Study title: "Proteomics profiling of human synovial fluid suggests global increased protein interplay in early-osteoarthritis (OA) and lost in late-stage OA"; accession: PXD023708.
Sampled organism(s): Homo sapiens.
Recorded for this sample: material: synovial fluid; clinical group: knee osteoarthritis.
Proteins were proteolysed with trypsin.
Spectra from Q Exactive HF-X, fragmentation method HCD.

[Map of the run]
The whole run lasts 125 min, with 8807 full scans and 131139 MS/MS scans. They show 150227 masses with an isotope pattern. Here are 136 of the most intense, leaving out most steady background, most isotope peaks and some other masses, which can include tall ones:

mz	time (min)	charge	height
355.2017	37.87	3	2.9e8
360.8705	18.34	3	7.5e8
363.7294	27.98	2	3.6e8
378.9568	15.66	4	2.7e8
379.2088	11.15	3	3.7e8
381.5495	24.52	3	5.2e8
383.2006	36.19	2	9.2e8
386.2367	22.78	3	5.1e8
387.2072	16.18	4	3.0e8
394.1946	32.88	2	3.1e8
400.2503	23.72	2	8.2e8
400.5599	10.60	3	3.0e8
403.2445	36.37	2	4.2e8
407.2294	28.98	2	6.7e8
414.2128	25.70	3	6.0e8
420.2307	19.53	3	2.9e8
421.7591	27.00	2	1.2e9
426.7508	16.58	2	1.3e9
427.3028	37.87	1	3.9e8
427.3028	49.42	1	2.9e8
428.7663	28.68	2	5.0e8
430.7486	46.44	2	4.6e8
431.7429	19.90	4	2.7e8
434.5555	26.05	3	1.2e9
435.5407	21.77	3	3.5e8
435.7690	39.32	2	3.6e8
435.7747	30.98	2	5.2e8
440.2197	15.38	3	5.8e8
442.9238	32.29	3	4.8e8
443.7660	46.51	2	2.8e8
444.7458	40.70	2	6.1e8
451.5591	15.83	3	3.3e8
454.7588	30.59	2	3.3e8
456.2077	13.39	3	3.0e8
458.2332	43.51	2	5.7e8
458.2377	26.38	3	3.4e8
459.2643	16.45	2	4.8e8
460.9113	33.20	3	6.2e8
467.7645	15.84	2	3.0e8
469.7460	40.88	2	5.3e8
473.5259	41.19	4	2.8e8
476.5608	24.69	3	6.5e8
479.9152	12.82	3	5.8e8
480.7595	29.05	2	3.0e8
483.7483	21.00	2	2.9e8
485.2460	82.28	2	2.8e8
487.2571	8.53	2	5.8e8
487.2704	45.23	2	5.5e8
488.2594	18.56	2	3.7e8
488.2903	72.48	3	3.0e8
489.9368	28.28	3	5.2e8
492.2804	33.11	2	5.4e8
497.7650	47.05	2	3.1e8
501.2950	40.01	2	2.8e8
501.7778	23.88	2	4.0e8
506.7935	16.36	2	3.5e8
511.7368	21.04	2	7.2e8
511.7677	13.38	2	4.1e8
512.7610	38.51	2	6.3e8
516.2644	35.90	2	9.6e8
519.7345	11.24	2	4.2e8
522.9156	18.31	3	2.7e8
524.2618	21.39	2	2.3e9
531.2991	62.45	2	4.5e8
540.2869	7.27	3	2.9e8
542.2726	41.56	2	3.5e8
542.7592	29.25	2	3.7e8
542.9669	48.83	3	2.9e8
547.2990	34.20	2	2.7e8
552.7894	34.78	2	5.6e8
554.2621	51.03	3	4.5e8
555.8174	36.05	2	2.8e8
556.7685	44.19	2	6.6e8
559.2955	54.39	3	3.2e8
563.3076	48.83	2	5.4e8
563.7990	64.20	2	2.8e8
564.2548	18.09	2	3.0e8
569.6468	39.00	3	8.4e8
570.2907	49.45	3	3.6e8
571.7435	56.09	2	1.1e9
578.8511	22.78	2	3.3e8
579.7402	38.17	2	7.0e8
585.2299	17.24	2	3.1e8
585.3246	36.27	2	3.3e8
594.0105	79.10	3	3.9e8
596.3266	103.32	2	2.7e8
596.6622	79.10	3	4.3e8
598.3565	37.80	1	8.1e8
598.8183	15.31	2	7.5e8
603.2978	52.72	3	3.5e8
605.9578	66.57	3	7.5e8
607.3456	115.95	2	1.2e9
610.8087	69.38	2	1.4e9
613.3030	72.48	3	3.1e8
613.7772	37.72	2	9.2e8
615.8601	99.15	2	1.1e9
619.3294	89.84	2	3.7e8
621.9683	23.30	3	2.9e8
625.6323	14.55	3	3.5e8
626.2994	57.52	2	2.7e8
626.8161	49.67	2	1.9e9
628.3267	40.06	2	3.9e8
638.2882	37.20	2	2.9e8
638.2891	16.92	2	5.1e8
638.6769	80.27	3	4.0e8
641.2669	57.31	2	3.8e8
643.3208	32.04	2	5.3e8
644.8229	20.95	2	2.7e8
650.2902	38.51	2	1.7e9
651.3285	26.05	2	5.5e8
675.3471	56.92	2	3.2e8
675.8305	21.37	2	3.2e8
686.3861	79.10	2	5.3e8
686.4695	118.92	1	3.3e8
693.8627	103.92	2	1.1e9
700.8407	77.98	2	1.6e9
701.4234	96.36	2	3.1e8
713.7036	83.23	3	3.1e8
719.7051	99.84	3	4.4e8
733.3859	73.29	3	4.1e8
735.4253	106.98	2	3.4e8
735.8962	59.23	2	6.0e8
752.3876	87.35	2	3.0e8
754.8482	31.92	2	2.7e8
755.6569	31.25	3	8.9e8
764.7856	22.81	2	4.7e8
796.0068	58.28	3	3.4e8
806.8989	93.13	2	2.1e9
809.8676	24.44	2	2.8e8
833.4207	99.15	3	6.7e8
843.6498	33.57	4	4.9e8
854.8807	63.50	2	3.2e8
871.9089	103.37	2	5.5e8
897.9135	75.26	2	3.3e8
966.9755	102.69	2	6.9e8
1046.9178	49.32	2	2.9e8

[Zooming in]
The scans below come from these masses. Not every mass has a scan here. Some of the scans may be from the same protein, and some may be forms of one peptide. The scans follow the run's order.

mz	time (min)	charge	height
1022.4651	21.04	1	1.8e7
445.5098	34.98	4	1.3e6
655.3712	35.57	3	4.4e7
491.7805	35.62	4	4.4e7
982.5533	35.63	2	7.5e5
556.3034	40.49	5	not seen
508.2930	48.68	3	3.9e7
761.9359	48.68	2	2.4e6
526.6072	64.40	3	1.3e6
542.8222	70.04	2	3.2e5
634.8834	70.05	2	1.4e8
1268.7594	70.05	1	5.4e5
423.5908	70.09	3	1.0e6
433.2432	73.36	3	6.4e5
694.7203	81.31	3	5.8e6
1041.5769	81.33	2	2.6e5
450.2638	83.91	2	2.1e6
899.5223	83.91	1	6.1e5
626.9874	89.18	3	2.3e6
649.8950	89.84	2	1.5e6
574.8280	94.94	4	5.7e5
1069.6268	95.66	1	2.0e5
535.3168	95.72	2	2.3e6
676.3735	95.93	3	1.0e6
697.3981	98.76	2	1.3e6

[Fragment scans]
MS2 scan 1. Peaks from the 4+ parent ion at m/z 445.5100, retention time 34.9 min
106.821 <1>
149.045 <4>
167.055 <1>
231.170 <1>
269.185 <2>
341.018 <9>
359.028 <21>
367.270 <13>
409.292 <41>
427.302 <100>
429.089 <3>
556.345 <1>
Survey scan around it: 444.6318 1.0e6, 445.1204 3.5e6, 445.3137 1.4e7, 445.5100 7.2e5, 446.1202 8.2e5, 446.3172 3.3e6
Peak assignments: y5 556.35
Peptide matches:
  AGKPKDPTFIPAPIQAK, 30%
From: Angiotensinogen (AGT, P01019), if the peptide is right

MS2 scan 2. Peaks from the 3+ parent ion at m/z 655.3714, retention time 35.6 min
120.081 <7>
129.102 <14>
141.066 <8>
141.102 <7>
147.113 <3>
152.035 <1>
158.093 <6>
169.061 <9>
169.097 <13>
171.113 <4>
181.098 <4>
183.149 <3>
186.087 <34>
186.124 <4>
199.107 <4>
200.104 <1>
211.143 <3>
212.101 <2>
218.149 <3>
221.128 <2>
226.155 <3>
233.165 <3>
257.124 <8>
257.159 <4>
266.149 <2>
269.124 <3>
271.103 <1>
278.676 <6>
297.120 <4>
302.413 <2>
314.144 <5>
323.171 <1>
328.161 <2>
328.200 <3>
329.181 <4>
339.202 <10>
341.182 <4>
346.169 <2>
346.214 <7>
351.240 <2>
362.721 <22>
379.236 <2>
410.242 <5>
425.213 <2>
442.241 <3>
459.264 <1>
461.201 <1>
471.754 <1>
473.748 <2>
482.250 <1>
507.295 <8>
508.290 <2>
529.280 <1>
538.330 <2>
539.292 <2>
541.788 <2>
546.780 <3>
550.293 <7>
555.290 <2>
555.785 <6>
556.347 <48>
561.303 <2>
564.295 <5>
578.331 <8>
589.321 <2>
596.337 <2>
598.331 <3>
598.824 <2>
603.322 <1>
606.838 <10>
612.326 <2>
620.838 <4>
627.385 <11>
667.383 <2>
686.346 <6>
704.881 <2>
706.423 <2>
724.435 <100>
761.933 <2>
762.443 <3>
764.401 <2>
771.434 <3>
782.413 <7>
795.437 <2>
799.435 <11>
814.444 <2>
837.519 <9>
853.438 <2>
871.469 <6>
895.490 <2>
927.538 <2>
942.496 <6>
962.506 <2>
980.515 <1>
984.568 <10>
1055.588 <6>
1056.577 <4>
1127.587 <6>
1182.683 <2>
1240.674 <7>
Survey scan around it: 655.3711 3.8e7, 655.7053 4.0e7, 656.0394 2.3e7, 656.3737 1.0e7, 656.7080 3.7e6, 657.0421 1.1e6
Peak assignments: imm. F 120.08 | y1-H2O 129.10 | PA-CO internal 141.10 | y1 147.11 | a2 158.09 | b2-NH3 169.06 | PA internal 169.10 | PT-CO internal 171.11 | PT-H2O internal 181.10 | IP-CO internal 183.15 | b2 186.09 | GK internal 186.12 | PT internal 199.11 | QA internal 200.10 | IP internal 211.14 | y2 218.15 | KP internal 226.16 | b3 257.12 | AGK internal 257.16 | PAP internal 266.15 | y5²⁺ 278.68 | b4-NH3 297.12 | b4 314.14 | y3-H2O 328.20 | y3-NH3 329.18 | PIQ internal 339.20 | PKD internal 341.18 | y7²⁺ 362.72 | IPAP internal 379.24 | APIQ internal 410.24 | b5-NH3 425.21 | b5 442.24 | DPTF internal 461.20 | b10-NH3²⁺ 482.25 | PAPIQ internal 507.30 | b6 539.29 | b11-H2O²⁺ 555.29 | b11-NH3²⁺ 555.79 | y5 556.35 | b11²⁺ 564.30 | PAPIQA internal 578.33 | b12-NH3²⁺ 612.33 | b12²⁺ 620.84 | y6 627.39 | b7 667.38 | PKDPTF internal 686.35 | b14²⁺ 704.88 | y7 724.44 | y14²⁺ 761.93 | b8-H2O 764.40 | b8 782.41 | y8 837.52 | b10-H2O 962.51 | b10 980.52 | b11 1127.59 | y11 1182.68 | b12 1240.67
Peptide matches:
  ANAGKPKDPTFIPAPIQAK, 99%
From: Angiotensinogen (AGT, P01019)

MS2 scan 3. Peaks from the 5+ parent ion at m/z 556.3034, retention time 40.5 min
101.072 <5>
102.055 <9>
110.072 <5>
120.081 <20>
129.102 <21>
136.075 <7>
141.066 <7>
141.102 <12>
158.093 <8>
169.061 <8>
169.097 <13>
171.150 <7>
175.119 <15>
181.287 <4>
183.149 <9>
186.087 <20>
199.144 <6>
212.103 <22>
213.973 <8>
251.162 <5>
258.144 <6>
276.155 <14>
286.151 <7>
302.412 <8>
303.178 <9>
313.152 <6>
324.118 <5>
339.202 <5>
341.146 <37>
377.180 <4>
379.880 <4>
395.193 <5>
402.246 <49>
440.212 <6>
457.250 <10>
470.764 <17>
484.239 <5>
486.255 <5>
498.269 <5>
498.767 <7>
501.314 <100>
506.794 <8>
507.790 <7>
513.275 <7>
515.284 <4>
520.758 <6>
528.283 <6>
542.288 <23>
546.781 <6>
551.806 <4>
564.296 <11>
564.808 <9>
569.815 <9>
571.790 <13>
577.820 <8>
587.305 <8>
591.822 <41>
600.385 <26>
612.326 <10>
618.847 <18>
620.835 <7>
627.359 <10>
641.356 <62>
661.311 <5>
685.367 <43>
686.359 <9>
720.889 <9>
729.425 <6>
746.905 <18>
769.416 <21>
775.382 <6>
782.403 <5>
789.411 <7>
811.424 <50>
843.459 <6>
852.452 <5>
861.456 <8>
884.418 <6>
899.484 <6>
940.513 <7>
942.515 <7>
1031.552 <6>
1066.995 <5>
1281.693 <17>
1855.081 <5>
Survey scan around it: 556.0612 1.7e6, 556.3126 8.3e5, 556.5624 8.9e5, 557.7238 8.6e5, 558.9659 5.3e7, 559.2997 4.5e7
Peak assignments: imm. Q 101.07 | imm. E 102.06 | imm. F 120.08 | y1-H2O 129.10 | a2 158.09 | b2-NH3 169.06 | b2 186.09 | y2-H2O 258.14 | y2 276.16 | PIQ internal 339.20 | y12³⁺ 457.25 | y14³⁺ 513.28 | b11²⁺ 564.30 | y10-NH3²⁺ 571.79 | y5 587.31 | b12-NH3²⁺ 612.33 | b12²⁺ 620.84 | y12²⁺ 685.37 | y13²⁺ 720.89 | y14²⁺ 769.42 | y7 775.38 | b8 782.40 | b9-H2O 861.46 | y16²⁺ 899.48 | y9 1031.55
Peptide matches:
  ANAGKPKDPTFIPAPIQAK(+57.02)TSPVDEK, 40%
From: Angiotensinogen (AGT, P01019), if the peptide is right

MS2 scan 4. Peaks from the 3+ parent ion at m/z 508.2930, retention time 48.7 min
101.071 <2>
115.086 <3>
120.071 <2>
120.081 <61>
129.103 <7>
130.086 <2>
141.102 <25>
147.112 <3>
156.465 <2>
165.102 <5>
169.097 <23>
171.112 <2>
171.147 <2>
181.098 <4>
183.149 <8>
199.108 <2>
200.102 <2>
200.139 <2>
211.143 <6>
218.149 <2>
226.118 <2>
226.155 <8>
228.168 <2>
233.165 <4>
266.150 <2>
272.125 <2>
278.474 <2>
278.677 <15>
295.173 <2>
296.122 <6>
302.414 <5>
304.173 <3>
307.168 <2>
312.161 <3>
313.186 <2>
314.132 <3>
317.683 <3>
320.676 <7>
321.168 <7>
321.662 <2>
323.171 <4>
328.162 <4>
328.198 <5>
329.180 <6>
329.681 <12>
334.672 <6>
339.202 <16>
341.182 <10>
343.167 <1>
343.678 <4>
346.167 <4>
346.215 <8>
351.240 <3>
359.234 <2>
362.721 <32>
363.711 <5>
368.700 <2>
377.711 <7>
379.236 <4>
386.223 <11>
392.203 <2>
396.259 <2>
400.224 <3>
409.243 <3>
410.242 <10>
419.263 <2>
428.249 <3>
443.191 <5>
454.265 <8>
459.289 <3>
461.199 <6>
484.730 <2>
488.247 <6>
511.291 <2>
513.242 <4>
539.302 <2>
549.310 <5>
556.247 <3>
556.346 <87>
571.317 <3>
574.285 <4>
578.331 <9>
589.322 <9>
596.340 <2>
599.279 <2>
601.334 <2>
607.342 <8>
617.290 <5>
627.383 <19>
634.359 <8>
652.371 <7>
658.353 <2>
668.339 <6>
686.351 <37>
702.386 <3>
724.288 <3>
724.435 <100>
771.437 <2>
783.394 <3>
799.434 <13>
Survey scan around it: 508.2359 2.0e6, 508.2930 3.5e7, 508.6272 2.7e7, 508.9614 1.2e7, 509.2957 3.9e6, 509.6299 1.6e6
Against scan 2, the neutral mass is about 441.24 Da lighter. Shared peaks include scan 2's y1, y2, y5, y5²⁺, y6, y7 and y7²⁺. Shifted by that mass, divided by the ion's charge: scan 2's b8 to 341.18 (b3 here), b11 to 686.35 (b6 here), b11²⁺ to 343.68 (b6²⁺ here), b12 to 799.43 (b7 here), b12²⁺ to 400.22 (b7²⁺ here).
Peak assignments: imm. Q 101.07 | imm. F 120.08 | y1-H2O 129.10 | y1-NH3 130.09 | PA-CO internal 141.10 | y1 147.11 | PA internal 169.10 | PT-CO internal 171.11 | PT-H2O internal 181.10 | IP-CO internal 183.15 | PT internal 199.11 | QA internal 200.10 | y2-H2O 200.14 | IP internal 211.14 | y2 218.15 | b2 226.16 | PAP internal 266.15 | y5²⁺ 278.68 | a3 313.19 | b3-H2O 323.17 | y3-H2O 328.20 | y3-NH3 329.18 | b6-H2O²⁺ 334.67 | PIQ internal 339.20 | b3 341.18 | b6²⁺ 343.68 | y7²⁺ 362.72 | IPAP internal 379.24 | b7²⁺ 400.22 | APIQ internal 410.24 | y8²⁺ 419.26 | y4 459.29 | DPTF internal 461.20 | y5 556.35 | PAPIQA internal 578.33 | y6 627.38 | a6 658.35 | b6-H2O 668.34 | b6 686.35 | y7 724.44 | a7 771.44 | b7 799.43
Peptide matches:
  PKDPTFIPAPIQAK, 99%
From: Angiotensinogen (AGT, P01019)

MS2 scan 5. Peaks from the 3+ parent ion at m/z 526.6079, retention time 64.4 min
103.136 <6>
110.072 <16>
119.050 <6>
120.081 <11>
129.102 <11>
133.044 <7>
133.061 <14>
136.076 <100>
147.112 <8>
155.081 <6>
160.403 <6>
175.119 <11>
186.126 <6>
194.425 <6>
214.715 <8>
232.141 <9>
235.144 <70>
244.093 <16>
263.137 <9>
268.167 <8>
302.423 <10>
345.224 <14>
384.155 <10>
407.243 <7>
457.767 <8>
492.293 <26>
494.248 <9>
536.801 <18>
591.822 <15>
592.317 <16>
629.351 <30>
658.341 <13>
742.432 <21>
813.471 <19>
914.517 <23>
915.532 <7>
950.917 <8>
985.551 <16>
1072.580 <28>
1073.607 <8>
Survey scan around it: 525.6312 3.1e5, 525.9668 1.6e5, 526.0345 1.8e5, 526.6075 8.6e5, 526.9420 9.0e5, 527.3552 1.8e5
Peak assignments: imm. H 110.07 | imm. F 120.08 | imm. Y 136.08 | y1 175.12 | y2 232.14 | a2 235.14 | DQ internal 244.09 | b2 263.14 | y3 345.22 | y7²⁺ 407.24 | y8²⁺ 457.77 | y4 492.29 | y10²⁺ 536.80 | y11-H2O²⁺ 591.82 | y11-NH3²⁺ 592.32 | y5 629.35 | y12²⁺ 658.34 | y6 742.43 | y7 813.47 | y8 914.52 | y9 985.55 | y10 1072.58
Peptide matches:
  VYDQSATALHFLGR, 99%
From: Angiotensinogen (AGT, P01019)

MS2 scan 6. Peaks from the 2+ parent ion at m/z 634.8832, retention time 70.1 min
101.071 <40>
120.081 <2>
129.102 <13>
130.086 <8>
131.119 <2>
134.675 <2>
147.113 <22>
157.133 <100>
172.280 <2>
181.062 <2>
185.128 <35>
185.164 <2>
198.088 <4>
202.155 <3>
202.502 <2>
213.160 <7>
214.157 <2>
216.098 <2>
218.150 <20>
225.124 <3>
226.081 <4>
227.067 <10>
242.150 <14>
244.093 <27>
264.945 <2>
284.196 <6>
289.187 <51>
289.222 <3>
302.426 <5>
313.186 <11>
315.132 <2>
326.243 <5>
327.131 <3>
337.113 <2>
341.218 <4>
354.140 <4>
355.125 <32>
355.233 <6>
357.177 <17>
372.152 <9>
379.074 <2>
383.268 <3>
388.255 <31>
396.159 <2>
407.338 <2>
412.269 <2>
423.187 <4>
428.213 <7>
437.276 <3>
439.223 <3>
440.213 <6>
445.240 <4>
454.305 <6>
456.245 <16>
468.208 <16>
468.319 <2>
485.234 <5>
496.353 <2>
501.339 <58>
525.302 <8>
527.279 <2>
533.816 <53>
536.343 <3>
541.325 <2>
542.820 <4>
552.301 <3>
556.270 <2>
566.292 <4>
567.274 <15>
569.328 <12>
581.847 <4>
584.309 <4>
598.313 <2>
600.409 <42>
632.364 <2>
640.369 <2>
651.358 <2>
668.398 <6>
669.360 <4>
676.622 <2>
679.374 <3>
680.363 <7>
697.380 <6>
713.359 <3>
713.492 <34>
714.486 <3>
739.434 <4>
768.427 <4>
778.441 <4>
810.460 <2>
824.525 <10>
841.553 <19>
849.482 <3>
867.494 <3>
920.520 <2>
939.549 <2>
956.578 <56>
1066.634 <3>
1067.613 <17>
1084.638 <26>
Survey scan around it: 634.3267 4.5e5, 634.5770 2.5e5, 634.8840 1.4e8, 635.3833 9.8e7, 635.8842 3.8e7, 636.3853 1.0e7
Peak assignments: imm. Q 101.07 | y1-H2O 129.10 | y1-NH3 130.09 | y1 147.11 | a2 157.13 | b2 185.13 | LV-CO internal 185.16 | LV internal 213.16 | LQ-CO internal 214.16 | QD-CO internal 216.10 | y2 218.15 | LQ internal 242.15 | QD internal 244.09 | LVA internal 284.20 | y3 289.19 | b3 313.19 | LVL internal 326.24 | QLV internal 341.22 | LVAA internal 355.23 | LQD internal 357.18 | QDQ internal 372.15 | VLVA internal 383.27 | y4 388.26 | b4 428.21 | QLVL internal 454.31 | DQLV internal 456.25 | LQDQ internal 485.23 | y5 501.34 | y10-H2O²⁺ 533.82 | y10²⁺ 542.82 | b5 556.27 | y6 600.41 | b6 669.36 | y7 713.49 | b7 768.43 | y8-NH3 824.53 | y8 841.55 | y9-NH3 939.55 | y9 956.58 | y10-H2O 1066.63 | y10-NH3 1067.61 | y10 1084.64
Peptide matches:
  ALQDQLVLVAAK, 99%
From: Angiotensinogen (AGT, P01019)

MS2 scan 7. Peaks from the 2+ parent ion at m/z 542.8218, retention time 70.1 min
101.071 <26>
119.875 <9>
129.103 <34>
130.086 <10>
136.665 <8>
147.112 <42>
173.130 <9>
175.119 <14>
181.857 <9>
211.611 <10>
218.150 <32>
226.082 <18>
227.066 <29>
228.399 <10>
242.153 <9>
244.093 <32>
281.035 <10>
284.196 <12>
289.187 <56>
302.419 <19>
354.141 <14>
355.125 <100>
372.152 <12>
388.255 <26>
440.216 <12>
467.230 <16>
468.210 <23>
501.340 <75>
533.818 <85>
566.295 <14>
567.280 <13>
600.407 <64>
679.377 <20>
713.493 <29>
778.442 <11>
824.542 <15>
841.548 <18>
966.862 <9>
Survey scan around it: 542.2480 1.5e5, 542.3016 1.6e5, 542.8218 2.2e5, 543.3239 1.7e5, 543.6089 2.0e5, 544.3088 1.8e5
Against scan 6, the neutral mass is about 184.12 Da lighter. The two peak together, so the shorter may have broken off the longer in the ion source. Shared peaks include that scan's y1, y2, y3, y4, y5, y6, y7 and y8. Moved by the same mass: scan 6's b4 to 244.09 (b2 here), b5 to 372.15 (b3 here).
Peak assignments: a1 101.07 | y1-H2O 129.10 | y1-NH3 130.09 | y1 147.11 | y2 218.15 | b2-H2O 226.08 | b2-NH3 227.07 | b2 244.09 | LVA internal 284.20 | y3 289.19 | b3-H2O 354.14 | b3-NH3 355.13 | b3 372.15 | y4 388.26 | b4-H2O 467.23 | b4-NH3 468.21 | y5 501.34 | p-H2O²⁺ 533.82 | b5-H2O 566.30 | b5-NH3 567.28 | y6 600.41 | b6-H2O 679.38 | y7 713.49 | b7-H2O 778.44 | y8 841.55
Peptide matches:
  QDQLVLVAAK, 99%
From: Angiotensinogen (AGT, P01019)

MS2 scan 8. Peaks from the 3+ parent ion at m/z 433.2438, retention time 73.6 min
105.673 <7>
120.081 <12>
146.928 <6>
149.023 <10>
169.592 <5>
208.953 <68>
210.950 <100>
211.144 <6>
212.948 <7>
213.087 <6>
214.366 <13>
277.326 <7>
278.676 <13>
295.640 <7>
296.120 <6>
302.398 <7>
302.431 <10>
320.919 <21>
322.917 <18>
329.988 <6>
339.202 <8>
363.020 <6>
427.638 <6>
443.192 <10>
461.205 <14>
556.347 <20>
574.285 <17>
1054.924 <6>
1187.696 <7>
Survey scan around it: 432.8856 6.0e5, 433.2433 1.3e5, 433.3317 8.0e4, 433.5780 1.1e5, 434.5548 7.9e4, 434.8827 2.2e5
Against scan 4, this peptide measures about 225.15 Da lighter. Shared peaks include scan 4's y5 and y5²⁺. Shifted by that mass: scan 4's b6 to 461.21 (b4 here), b7 to 574.29 (b5 here).
Peak assignments: imm. F 120.08 | b2 213.09 | y5²⁺ 278.68 | b3-H2O 296.12 | PIQ internal 339.20 | b4-H2O 443.19 | b4 461.21 | y5 556.35 | b5 574.29
Peptide matches:
  DPTFIPAPIQAK, 90%
From: Angiotensinogen (AGT, P01019)

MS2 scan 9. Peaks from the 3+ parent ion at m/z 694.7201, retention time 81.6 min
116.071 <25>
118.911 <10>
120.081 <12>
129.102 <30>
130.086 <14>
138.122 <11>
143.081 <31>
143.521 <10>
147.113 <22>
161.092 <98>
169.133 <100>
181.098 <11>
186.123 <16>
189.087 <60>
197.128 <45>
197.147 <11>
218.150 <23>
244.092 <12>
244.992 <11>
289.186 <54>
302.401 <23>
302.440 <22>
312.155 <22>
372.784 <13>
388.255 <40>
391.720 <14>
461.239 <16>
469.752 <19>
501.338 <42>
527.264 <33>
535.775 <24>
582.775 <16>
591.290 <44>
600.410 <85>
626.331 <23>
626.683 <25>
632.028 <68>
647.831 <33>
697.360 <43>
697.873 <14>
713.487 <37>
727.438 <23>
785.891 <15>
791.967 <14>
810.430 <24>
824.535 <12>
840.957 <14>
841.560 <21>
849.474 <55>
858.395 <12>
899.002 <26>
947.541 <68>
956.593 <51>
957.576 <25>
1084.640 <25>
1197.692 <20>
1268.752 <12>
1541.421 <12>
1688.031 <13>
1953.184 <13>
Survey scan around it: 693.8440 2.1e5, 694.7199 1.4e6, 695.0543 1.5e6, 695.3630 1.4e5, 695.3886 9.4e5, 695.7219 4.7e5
Against scan 6, this peptide measures about 813.39 Da heavier. The peaks in common include scan 6's y3, y4, y5, y6, y7, y8, y9 and y10.
Peak assignments: y1-H2O 129.10 | y1-NH3 130.09 | AA internal 143.08 | y1 147.11 | a2 161.09 | PV-CO internal 169.13 | b2 189.09 | PV internal 197.13 | y2 218.15 | QD internal 244.09 | y3 289.19 | PVD internal 312.16 | y4 388.26 | y5 501.34 | y6 600.41 | y17³⁺ 632.03 | y7 713.49 | y13²⁺ 727.44 | y14²⁺ 791.97 | y8-NH3 824.54 | y15-NH3²⁺ 840.96 | y8 841.56 | y15²⁺ 849.47 | y16²⁺ 899.00 | y17²⁺ 947.54 | y9 956.59 | y10 1084.64 | y12 1268.75
Peptide matches:
  TSPVDEK(+57.02)ALQDQLVLVAAK, 85%
From: Angiotensinogen (AGT, P01019)

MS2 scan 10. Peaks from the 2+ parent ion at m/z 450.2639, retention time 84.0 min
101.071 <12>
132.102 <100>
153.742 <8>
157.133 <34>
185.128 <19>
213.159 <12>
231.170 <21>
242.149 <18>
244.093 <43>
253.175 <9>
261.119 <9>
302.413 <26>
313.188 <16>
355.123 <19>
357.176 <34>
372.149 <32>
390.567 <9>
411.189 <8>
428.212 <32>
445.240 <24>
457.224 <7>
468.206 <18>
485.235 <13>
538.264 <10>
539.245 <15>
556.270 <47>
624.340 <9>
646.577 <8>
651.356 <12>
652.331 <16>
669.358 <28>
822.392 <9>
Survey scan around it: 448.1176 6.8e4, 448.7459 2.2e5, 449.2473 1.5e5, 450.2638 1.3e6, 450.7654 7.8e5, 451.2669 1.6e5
Against scan 6, the neutral mass is about 369.24 Da lighter. Recurring here: that scan's b2, b3, b4, b5 and b6. Moved by the same mass: scan 6's y5 to 132.10 (y1 here), y6 to 231.17 (y2 here).
Peak assignments: imm. Q 101.07 | y1 132.10 | a2 157.13 | b2 185.13 | y2-H2O 213.16 | y2 231.17 | LQ internal 242.15 | QD internal 244.09 | b3 313.19 | LQD internal 357.18 | QDQ internal 372.15 | b4-NH3 411.19 | b4 428.21 | LQDQ internal 485.24 | b5-H2O 538.26 | b5-NH3 539.25 | b5 556.27 | b6-NH3 652.33 | b6 669.36
Peptide matches:
  ALQDQLVL, 99%
From: Angiotensinogen (AGT, P01019)

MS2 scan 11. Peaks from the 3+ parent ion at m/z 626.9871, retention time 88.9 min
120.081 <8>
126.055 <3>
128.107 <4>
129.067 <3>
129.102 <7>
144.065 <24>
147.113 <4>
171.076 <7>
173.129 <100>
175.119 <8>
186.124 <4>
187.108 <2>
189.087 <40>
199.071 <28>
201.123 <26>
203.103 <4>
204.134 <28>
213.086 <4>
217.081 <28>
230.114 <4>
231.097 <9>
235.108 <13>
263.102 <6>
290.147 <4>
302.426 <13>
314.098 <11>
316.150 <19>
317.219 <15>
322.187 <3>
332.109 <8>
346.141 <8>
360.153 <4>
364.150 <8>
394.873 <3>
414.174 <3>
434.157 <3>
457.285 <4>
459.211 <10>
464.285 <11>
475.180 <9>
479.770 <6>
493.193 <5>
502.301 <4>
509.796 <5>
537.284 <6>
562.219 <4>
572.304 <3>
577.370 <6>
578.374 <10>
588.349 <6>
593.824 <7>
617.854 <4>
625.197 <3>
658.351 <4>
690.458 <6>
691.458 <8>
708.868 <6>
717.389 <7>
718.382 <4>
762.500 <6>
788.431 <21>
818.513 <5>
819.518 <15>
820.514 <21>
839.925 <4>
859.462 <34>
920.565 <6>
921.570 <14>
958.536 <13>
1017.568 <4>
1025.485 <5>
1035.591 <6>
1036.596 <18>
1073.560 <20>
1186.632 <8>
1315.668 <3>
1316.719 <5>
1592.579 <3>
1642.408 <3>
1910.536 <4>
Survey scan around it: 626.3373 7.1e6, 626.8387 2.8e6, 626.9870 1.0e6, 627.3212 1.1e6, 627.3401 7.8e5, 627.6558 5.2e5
Peak assignments: imm. F 120.08 | a2 173.13 | y1 175.12 | b2 201.12 | y2 290.15 | b3 316.15 | DFT-H2O internal 346.14 | DFT internal 364.15 | TELD internal 459.21 | y8²⁺ 479.77 | DFTE internal 493.19 | y9²⁺ 537.28 | y4 588.35 | y10²⁺ 593.82 | y11²⁺ 658.35 | y12²⁺ 708.87 | y5 717.39 | y6 788.43 | y14²⁺ 839.93 | y7 859.46 | y8 958.54 | y9 1073.56 | y10 1186.63 | y11 1315.67
Peptide matches:
  SLDFTELDVAAEK(+57.02)IDR, 70%
From: Angiotensinogen (AGT, P01019), if the peptide is right

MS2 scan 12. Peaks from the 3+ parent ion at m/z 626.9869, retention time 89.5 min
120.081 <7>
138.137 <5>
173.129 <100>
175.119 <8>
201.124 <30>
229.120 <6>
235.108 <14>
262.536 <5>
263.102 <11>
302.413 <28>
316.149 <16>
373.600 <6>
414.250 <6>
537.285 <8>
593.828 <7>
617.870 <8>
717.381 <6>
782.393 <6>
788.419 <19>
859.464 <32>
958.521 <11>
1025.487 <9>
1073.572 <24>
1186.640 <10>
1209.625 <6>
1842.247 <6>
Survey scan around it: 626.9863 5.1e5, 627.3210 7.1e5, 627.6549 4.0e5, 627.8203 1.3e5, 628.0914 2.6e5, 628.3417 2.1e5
Peak assignments: imm. F 120.08 | a2 173.13 | y1 175.12 | b2 201.12 | LD internal 229.12 | DF-CO internal 235.11 | DF internal 263.10 | b3 316.15 | y9²⁺ 537.29 | y10²⁺ 593.83 | y5 717.38 | y13²⁺ 782.39 | y6 788.42 | y7 859.46 | y8 958.52 | y9 1073.57 | y10 1186.64
Peptide matches:
  SLDFTELDVAAEK(+57.02)IDR, 60%
  SLDFTELDVAAE(+57.02)KIDR, 5%
  SLDFTELDVAAEKID(+57.02)R, 5%
From: Angiotensinogen (AGT, P01019), if the peptide is right

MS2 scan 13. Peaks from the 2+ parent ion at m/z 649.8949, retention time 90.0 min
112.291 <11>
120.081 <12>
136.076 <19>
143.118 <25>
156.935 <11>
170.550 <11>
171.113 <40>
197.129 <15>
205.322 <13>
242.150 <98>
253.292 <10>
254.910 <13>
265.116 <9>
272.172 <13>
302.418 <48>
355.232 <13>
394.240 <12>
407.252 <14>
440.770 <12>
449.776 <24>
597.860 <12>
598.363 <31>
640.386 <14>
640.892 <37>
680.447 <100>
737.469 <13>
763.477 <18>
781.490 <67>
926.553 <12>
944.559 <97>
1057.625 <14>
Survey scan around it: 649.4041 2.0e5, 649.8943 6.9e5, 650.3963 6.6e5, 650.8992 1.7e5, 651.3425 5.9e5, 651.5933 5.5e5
Peak assignments: imm. Y 136.08 | a2 143.12 | b2 171.11 | PV internal 197.13 | b3 242.15 | YT internal 265.12 | y2 272.17 | b4 355.23 | p-H2O²⁺ 640.89 | y6 680.45 | y7-H2O 763.48 | y7 781.49 | y8-H2O 926.55 | y8 944.56 | y9 1057.63
Peptide matches:
  GLALYTPVVLPR, 99%
From: Angiotensinogen (AGT, P01019)

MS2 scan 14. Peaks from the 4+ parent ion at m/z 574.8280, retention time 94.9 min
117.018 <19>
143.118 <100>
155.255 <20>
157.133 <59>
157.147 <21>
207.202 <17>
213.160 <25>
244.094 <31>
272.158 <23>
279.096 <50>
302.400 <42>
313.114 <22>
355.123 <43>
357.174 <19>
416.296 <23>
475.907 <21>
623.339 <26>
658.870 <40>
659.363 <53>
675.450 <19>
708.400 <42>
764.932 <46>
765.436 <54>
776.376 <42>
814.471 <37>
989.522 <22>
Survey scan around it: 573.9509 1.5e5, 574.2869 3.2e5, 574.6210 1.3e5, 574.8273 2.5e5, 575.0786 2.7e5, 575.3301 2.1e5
Peak assignments: a2 157.13 | LQD internal 357.17 | y3 416.30 | y10²⁺ 623.34 | y11²⁺ 658.87 | y12²⁺ 708.40 | y13²⁺ 764.93 | y13²⁺ iso1 765.44 | y14²⁺ 814.47 | y8 989.52
Peptide matches:
  ALQDQLVLVAAK(+57.02)LDTEDKLR, 40%
From: Angiotensinogen (AGT, P01019), if the peptide is right

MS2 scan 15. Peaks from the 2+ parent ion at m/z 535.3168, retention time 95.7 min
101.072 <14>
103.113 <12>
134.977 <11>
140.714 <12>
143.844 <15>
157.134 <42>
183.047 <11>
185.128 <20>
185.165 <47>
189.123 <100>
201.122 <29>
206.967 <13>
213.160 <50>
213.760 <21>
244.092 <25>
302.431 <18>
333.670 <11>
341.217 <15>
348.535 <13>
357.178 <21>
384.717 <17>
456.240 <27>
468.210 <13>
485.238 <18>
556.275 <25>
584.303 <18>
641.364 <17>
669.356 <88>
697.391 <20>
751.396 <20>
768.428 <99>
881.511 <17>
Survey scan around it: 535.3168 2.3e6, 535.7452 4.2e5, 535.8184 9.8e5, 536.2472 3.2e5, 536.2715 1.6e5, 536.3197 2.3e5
Relative to scan 10, the neutral mass is about 170.11 Da heavier. The peaks in common include that scan's b2, b5 and b6.
Peak assignments: imm. Q 101.07 | a2 157.13 | b2 185.13 | LV-CO internal 185.17 | y2 189.12 | LV internal 213.16 | QD internal 244.09 | QLV internal 341.22 | LQD internal 357.18 | LQDQ internal 485.24 | b5 556.28 | a6 641.36 | b6 669.36 | b7-NH3 751.40 | b7 768.43 | b8 881.51
Peptide matches:
  ALQDQLVLVA, 99%
From: Angiotensinogen (AGT, P01019)

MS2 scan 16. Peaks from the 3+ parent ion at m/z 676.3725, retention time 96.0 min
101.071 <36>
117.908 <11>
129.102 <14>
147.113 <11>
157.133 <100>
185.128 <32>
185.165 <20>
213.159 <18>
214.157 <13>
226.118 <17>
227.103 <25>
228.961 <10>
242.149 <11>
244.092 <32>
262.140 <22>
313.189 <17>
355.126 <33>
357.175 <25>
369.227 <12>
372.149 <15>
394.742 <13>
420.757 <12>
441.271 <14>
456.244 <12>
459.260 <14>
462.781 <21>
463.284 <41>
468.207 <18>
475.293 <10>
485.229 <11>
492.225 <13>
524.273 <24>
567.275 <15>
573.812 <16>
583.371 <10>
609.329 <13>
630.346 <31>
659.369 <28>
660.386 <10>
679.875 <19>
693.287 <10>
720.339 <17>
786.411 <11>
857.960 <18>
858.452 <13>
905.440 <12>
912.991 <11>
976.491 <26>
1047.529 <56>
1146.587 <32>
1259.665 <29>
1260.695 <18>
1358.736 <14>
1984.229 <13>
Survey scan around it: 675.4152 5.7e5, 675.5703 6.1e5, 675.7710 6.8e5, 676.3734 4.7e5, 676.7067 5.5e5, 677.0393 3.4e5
Relative to scan 6, the neutral mass is about 758.34 Da heavier. Shared peaks include scan 6's b2, b3 and y1. Shifted by that mass: that scan's y2 to 976.49 (y8 here), y3 to 1047.53 (y9 here), y4 to 1146.59 (y10 here), y5 to 1259.67 (y11 here), y6 to 1358.74 (y12 here).
Peak assignments: imm. Q 101.07 | y1-H2O 129.10 | y1 147.11 | a2 157.13 | b2 185.13 | LV-CO internal 185.17 | LV internal 213.16 | LQ internal 242.15 | QD internal 244.09 | y2 262.14 | b3 313.19 | LQD internal 357.18 | QDQ internal 372.15 | DQLV internal 456.24 | y4 492.23 | y9²⁺ 524.27 | y10²⁺ 573.81 | y11²⁺ 630.35 | y12²⁺ 679.88 | y6 720.34 | y15²⁺ 857.96 | y7 905.44 | y16-H2O²⁺ 912.99 | y8 976.49 | y9 1047.53 | y10 1146.59 | y11 1259.67 | y12 1358.74
Peptide matches:
  ALQDQLVLVAAK(+57.02)LDTEDK, 90%
From: Angiotensinogen (AGT, P01019)

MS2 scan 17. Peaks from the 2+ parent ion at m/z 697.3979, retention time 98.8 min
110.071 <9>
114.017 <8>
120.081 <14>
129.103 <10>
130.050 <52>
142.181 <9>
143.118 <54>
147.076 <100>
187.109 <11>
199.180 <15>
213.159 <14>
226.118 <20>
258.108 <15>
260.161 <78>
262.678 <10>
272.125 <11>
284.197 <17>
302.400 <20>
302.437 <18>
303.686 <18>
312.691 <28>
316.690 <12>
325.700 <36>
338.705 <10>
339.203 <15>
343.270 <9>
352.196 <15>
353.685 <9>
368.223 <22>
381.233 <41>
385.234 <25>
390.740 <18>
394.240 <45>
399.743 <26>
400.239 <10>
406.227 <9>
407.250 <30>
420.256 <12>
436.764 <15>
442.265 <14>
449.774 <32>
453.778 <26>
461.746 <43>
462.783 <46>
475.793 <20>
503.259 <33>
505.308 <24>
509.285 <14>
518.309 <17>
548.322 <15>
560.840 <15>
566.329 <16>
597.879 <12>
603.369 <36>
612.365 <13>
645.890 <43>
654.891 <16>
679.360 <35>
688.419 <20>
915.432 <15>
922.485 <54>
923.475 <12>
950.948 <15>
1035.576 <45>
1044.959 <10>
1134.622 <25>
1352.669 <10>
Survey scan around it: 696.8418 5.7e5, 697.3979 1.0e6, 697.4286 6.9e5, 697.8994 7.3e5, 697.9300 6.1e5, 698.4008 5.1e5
Peak assignments: imm. H 110.07 | y1-NH3 130.05 | y1 147.08 | y2 260.16 | PQL internal 339.20 | b3 352.20 | b8²⁺ 461.75 | b9-H2O²⁺ 509.29 | b5-H2O 548.32 | b5 566.33 | b6-H2O 679.36 | b8 922.49 | b9 1035.58 | b10 1134.62
Peptide matches:
  TIHLTMPQLVLQ, 99%
From: Angiotensinogen (AGT, P01019)

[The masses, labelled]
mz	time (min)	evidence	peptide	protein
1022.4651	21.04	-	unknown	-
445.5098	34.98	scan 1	AGKPKDPTFIPAPIQAK (only a guess)	AGT, if the peptide is right
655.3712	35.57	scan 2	ANAGKPKDPTFIPAPIQAK	AGT
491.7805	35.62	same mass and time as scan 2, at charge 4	ANAGKPKDPTFIPAPIQAK	AGT
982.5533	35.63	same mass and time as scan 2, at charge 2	ANAGKPKDPTFIPAPIQAK	AGT
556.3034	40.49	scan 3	ANAGKPKDPTFIPAPIQAK(+57.02)TSPVDEK (only a guess)	AGT, if the peptide is right
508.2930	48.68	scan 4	PKDPTFIPAPIQAK	AGT
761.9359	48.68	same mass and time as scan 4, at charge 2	PKDPTFIPAPIQAK	AGT
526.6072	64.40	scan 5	VYDQSATALHFLGR	AGT
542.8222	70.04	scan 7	QDQLVLVAAK	AGT
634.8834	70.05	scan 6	ALQDQLVLVAAK	AGT
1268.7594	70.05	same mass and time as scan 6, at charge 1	ALQDQLVLVAAK	AGT
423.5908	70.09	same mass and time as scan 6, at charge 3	ALQDQLVLVAAK	AGT
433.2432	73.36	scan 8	DPTFIPAPIQAK	AGT
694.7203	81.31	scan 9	TSPVDEK(+57.02)ALQDQLVLVAAK	AGT
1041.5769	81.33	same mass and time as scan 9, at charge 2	TSPVDEK(+57.02)ALQDQLVLVAAK	AGT
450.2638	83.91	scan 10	ALQDQLVL	AGT
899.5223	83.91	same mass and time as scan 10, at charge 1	ALQDQLVL	AGT
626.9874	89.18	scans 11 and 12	SLDFTELDVAAEK(+57.02)IDR (uncertain)	AGT, if the peptide is right
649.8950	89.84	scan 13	GLALYTPVVLPR	AGT
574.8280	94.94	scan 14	ALQDQLVLVAAK(+57.02)LDTEDKLR (only a guess)	AGT, if the peptide is right
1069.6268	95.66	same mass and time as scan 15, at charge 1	ALQDQLVLVA	AGT
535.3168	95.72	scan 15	ALQDQLVLVA	AGT
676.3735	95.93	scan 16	ALQDQLVLVAAK(+57.02)LDTEDK	AGT
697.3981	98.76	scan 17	TIHLTMPQLVLQ	AGT

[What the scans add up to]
- Scans 2, 4, 5, 6, 7, 8, 9, 10, 13, 15, 16 and 17: 12 peptides of Angiotensinogen (AGT, P01019). These scans cover residues 48-91, 217-228, 367-378 and 455-468 of its 476 residues. Scans 1, 3, 11, 12 and 14 may belong here too.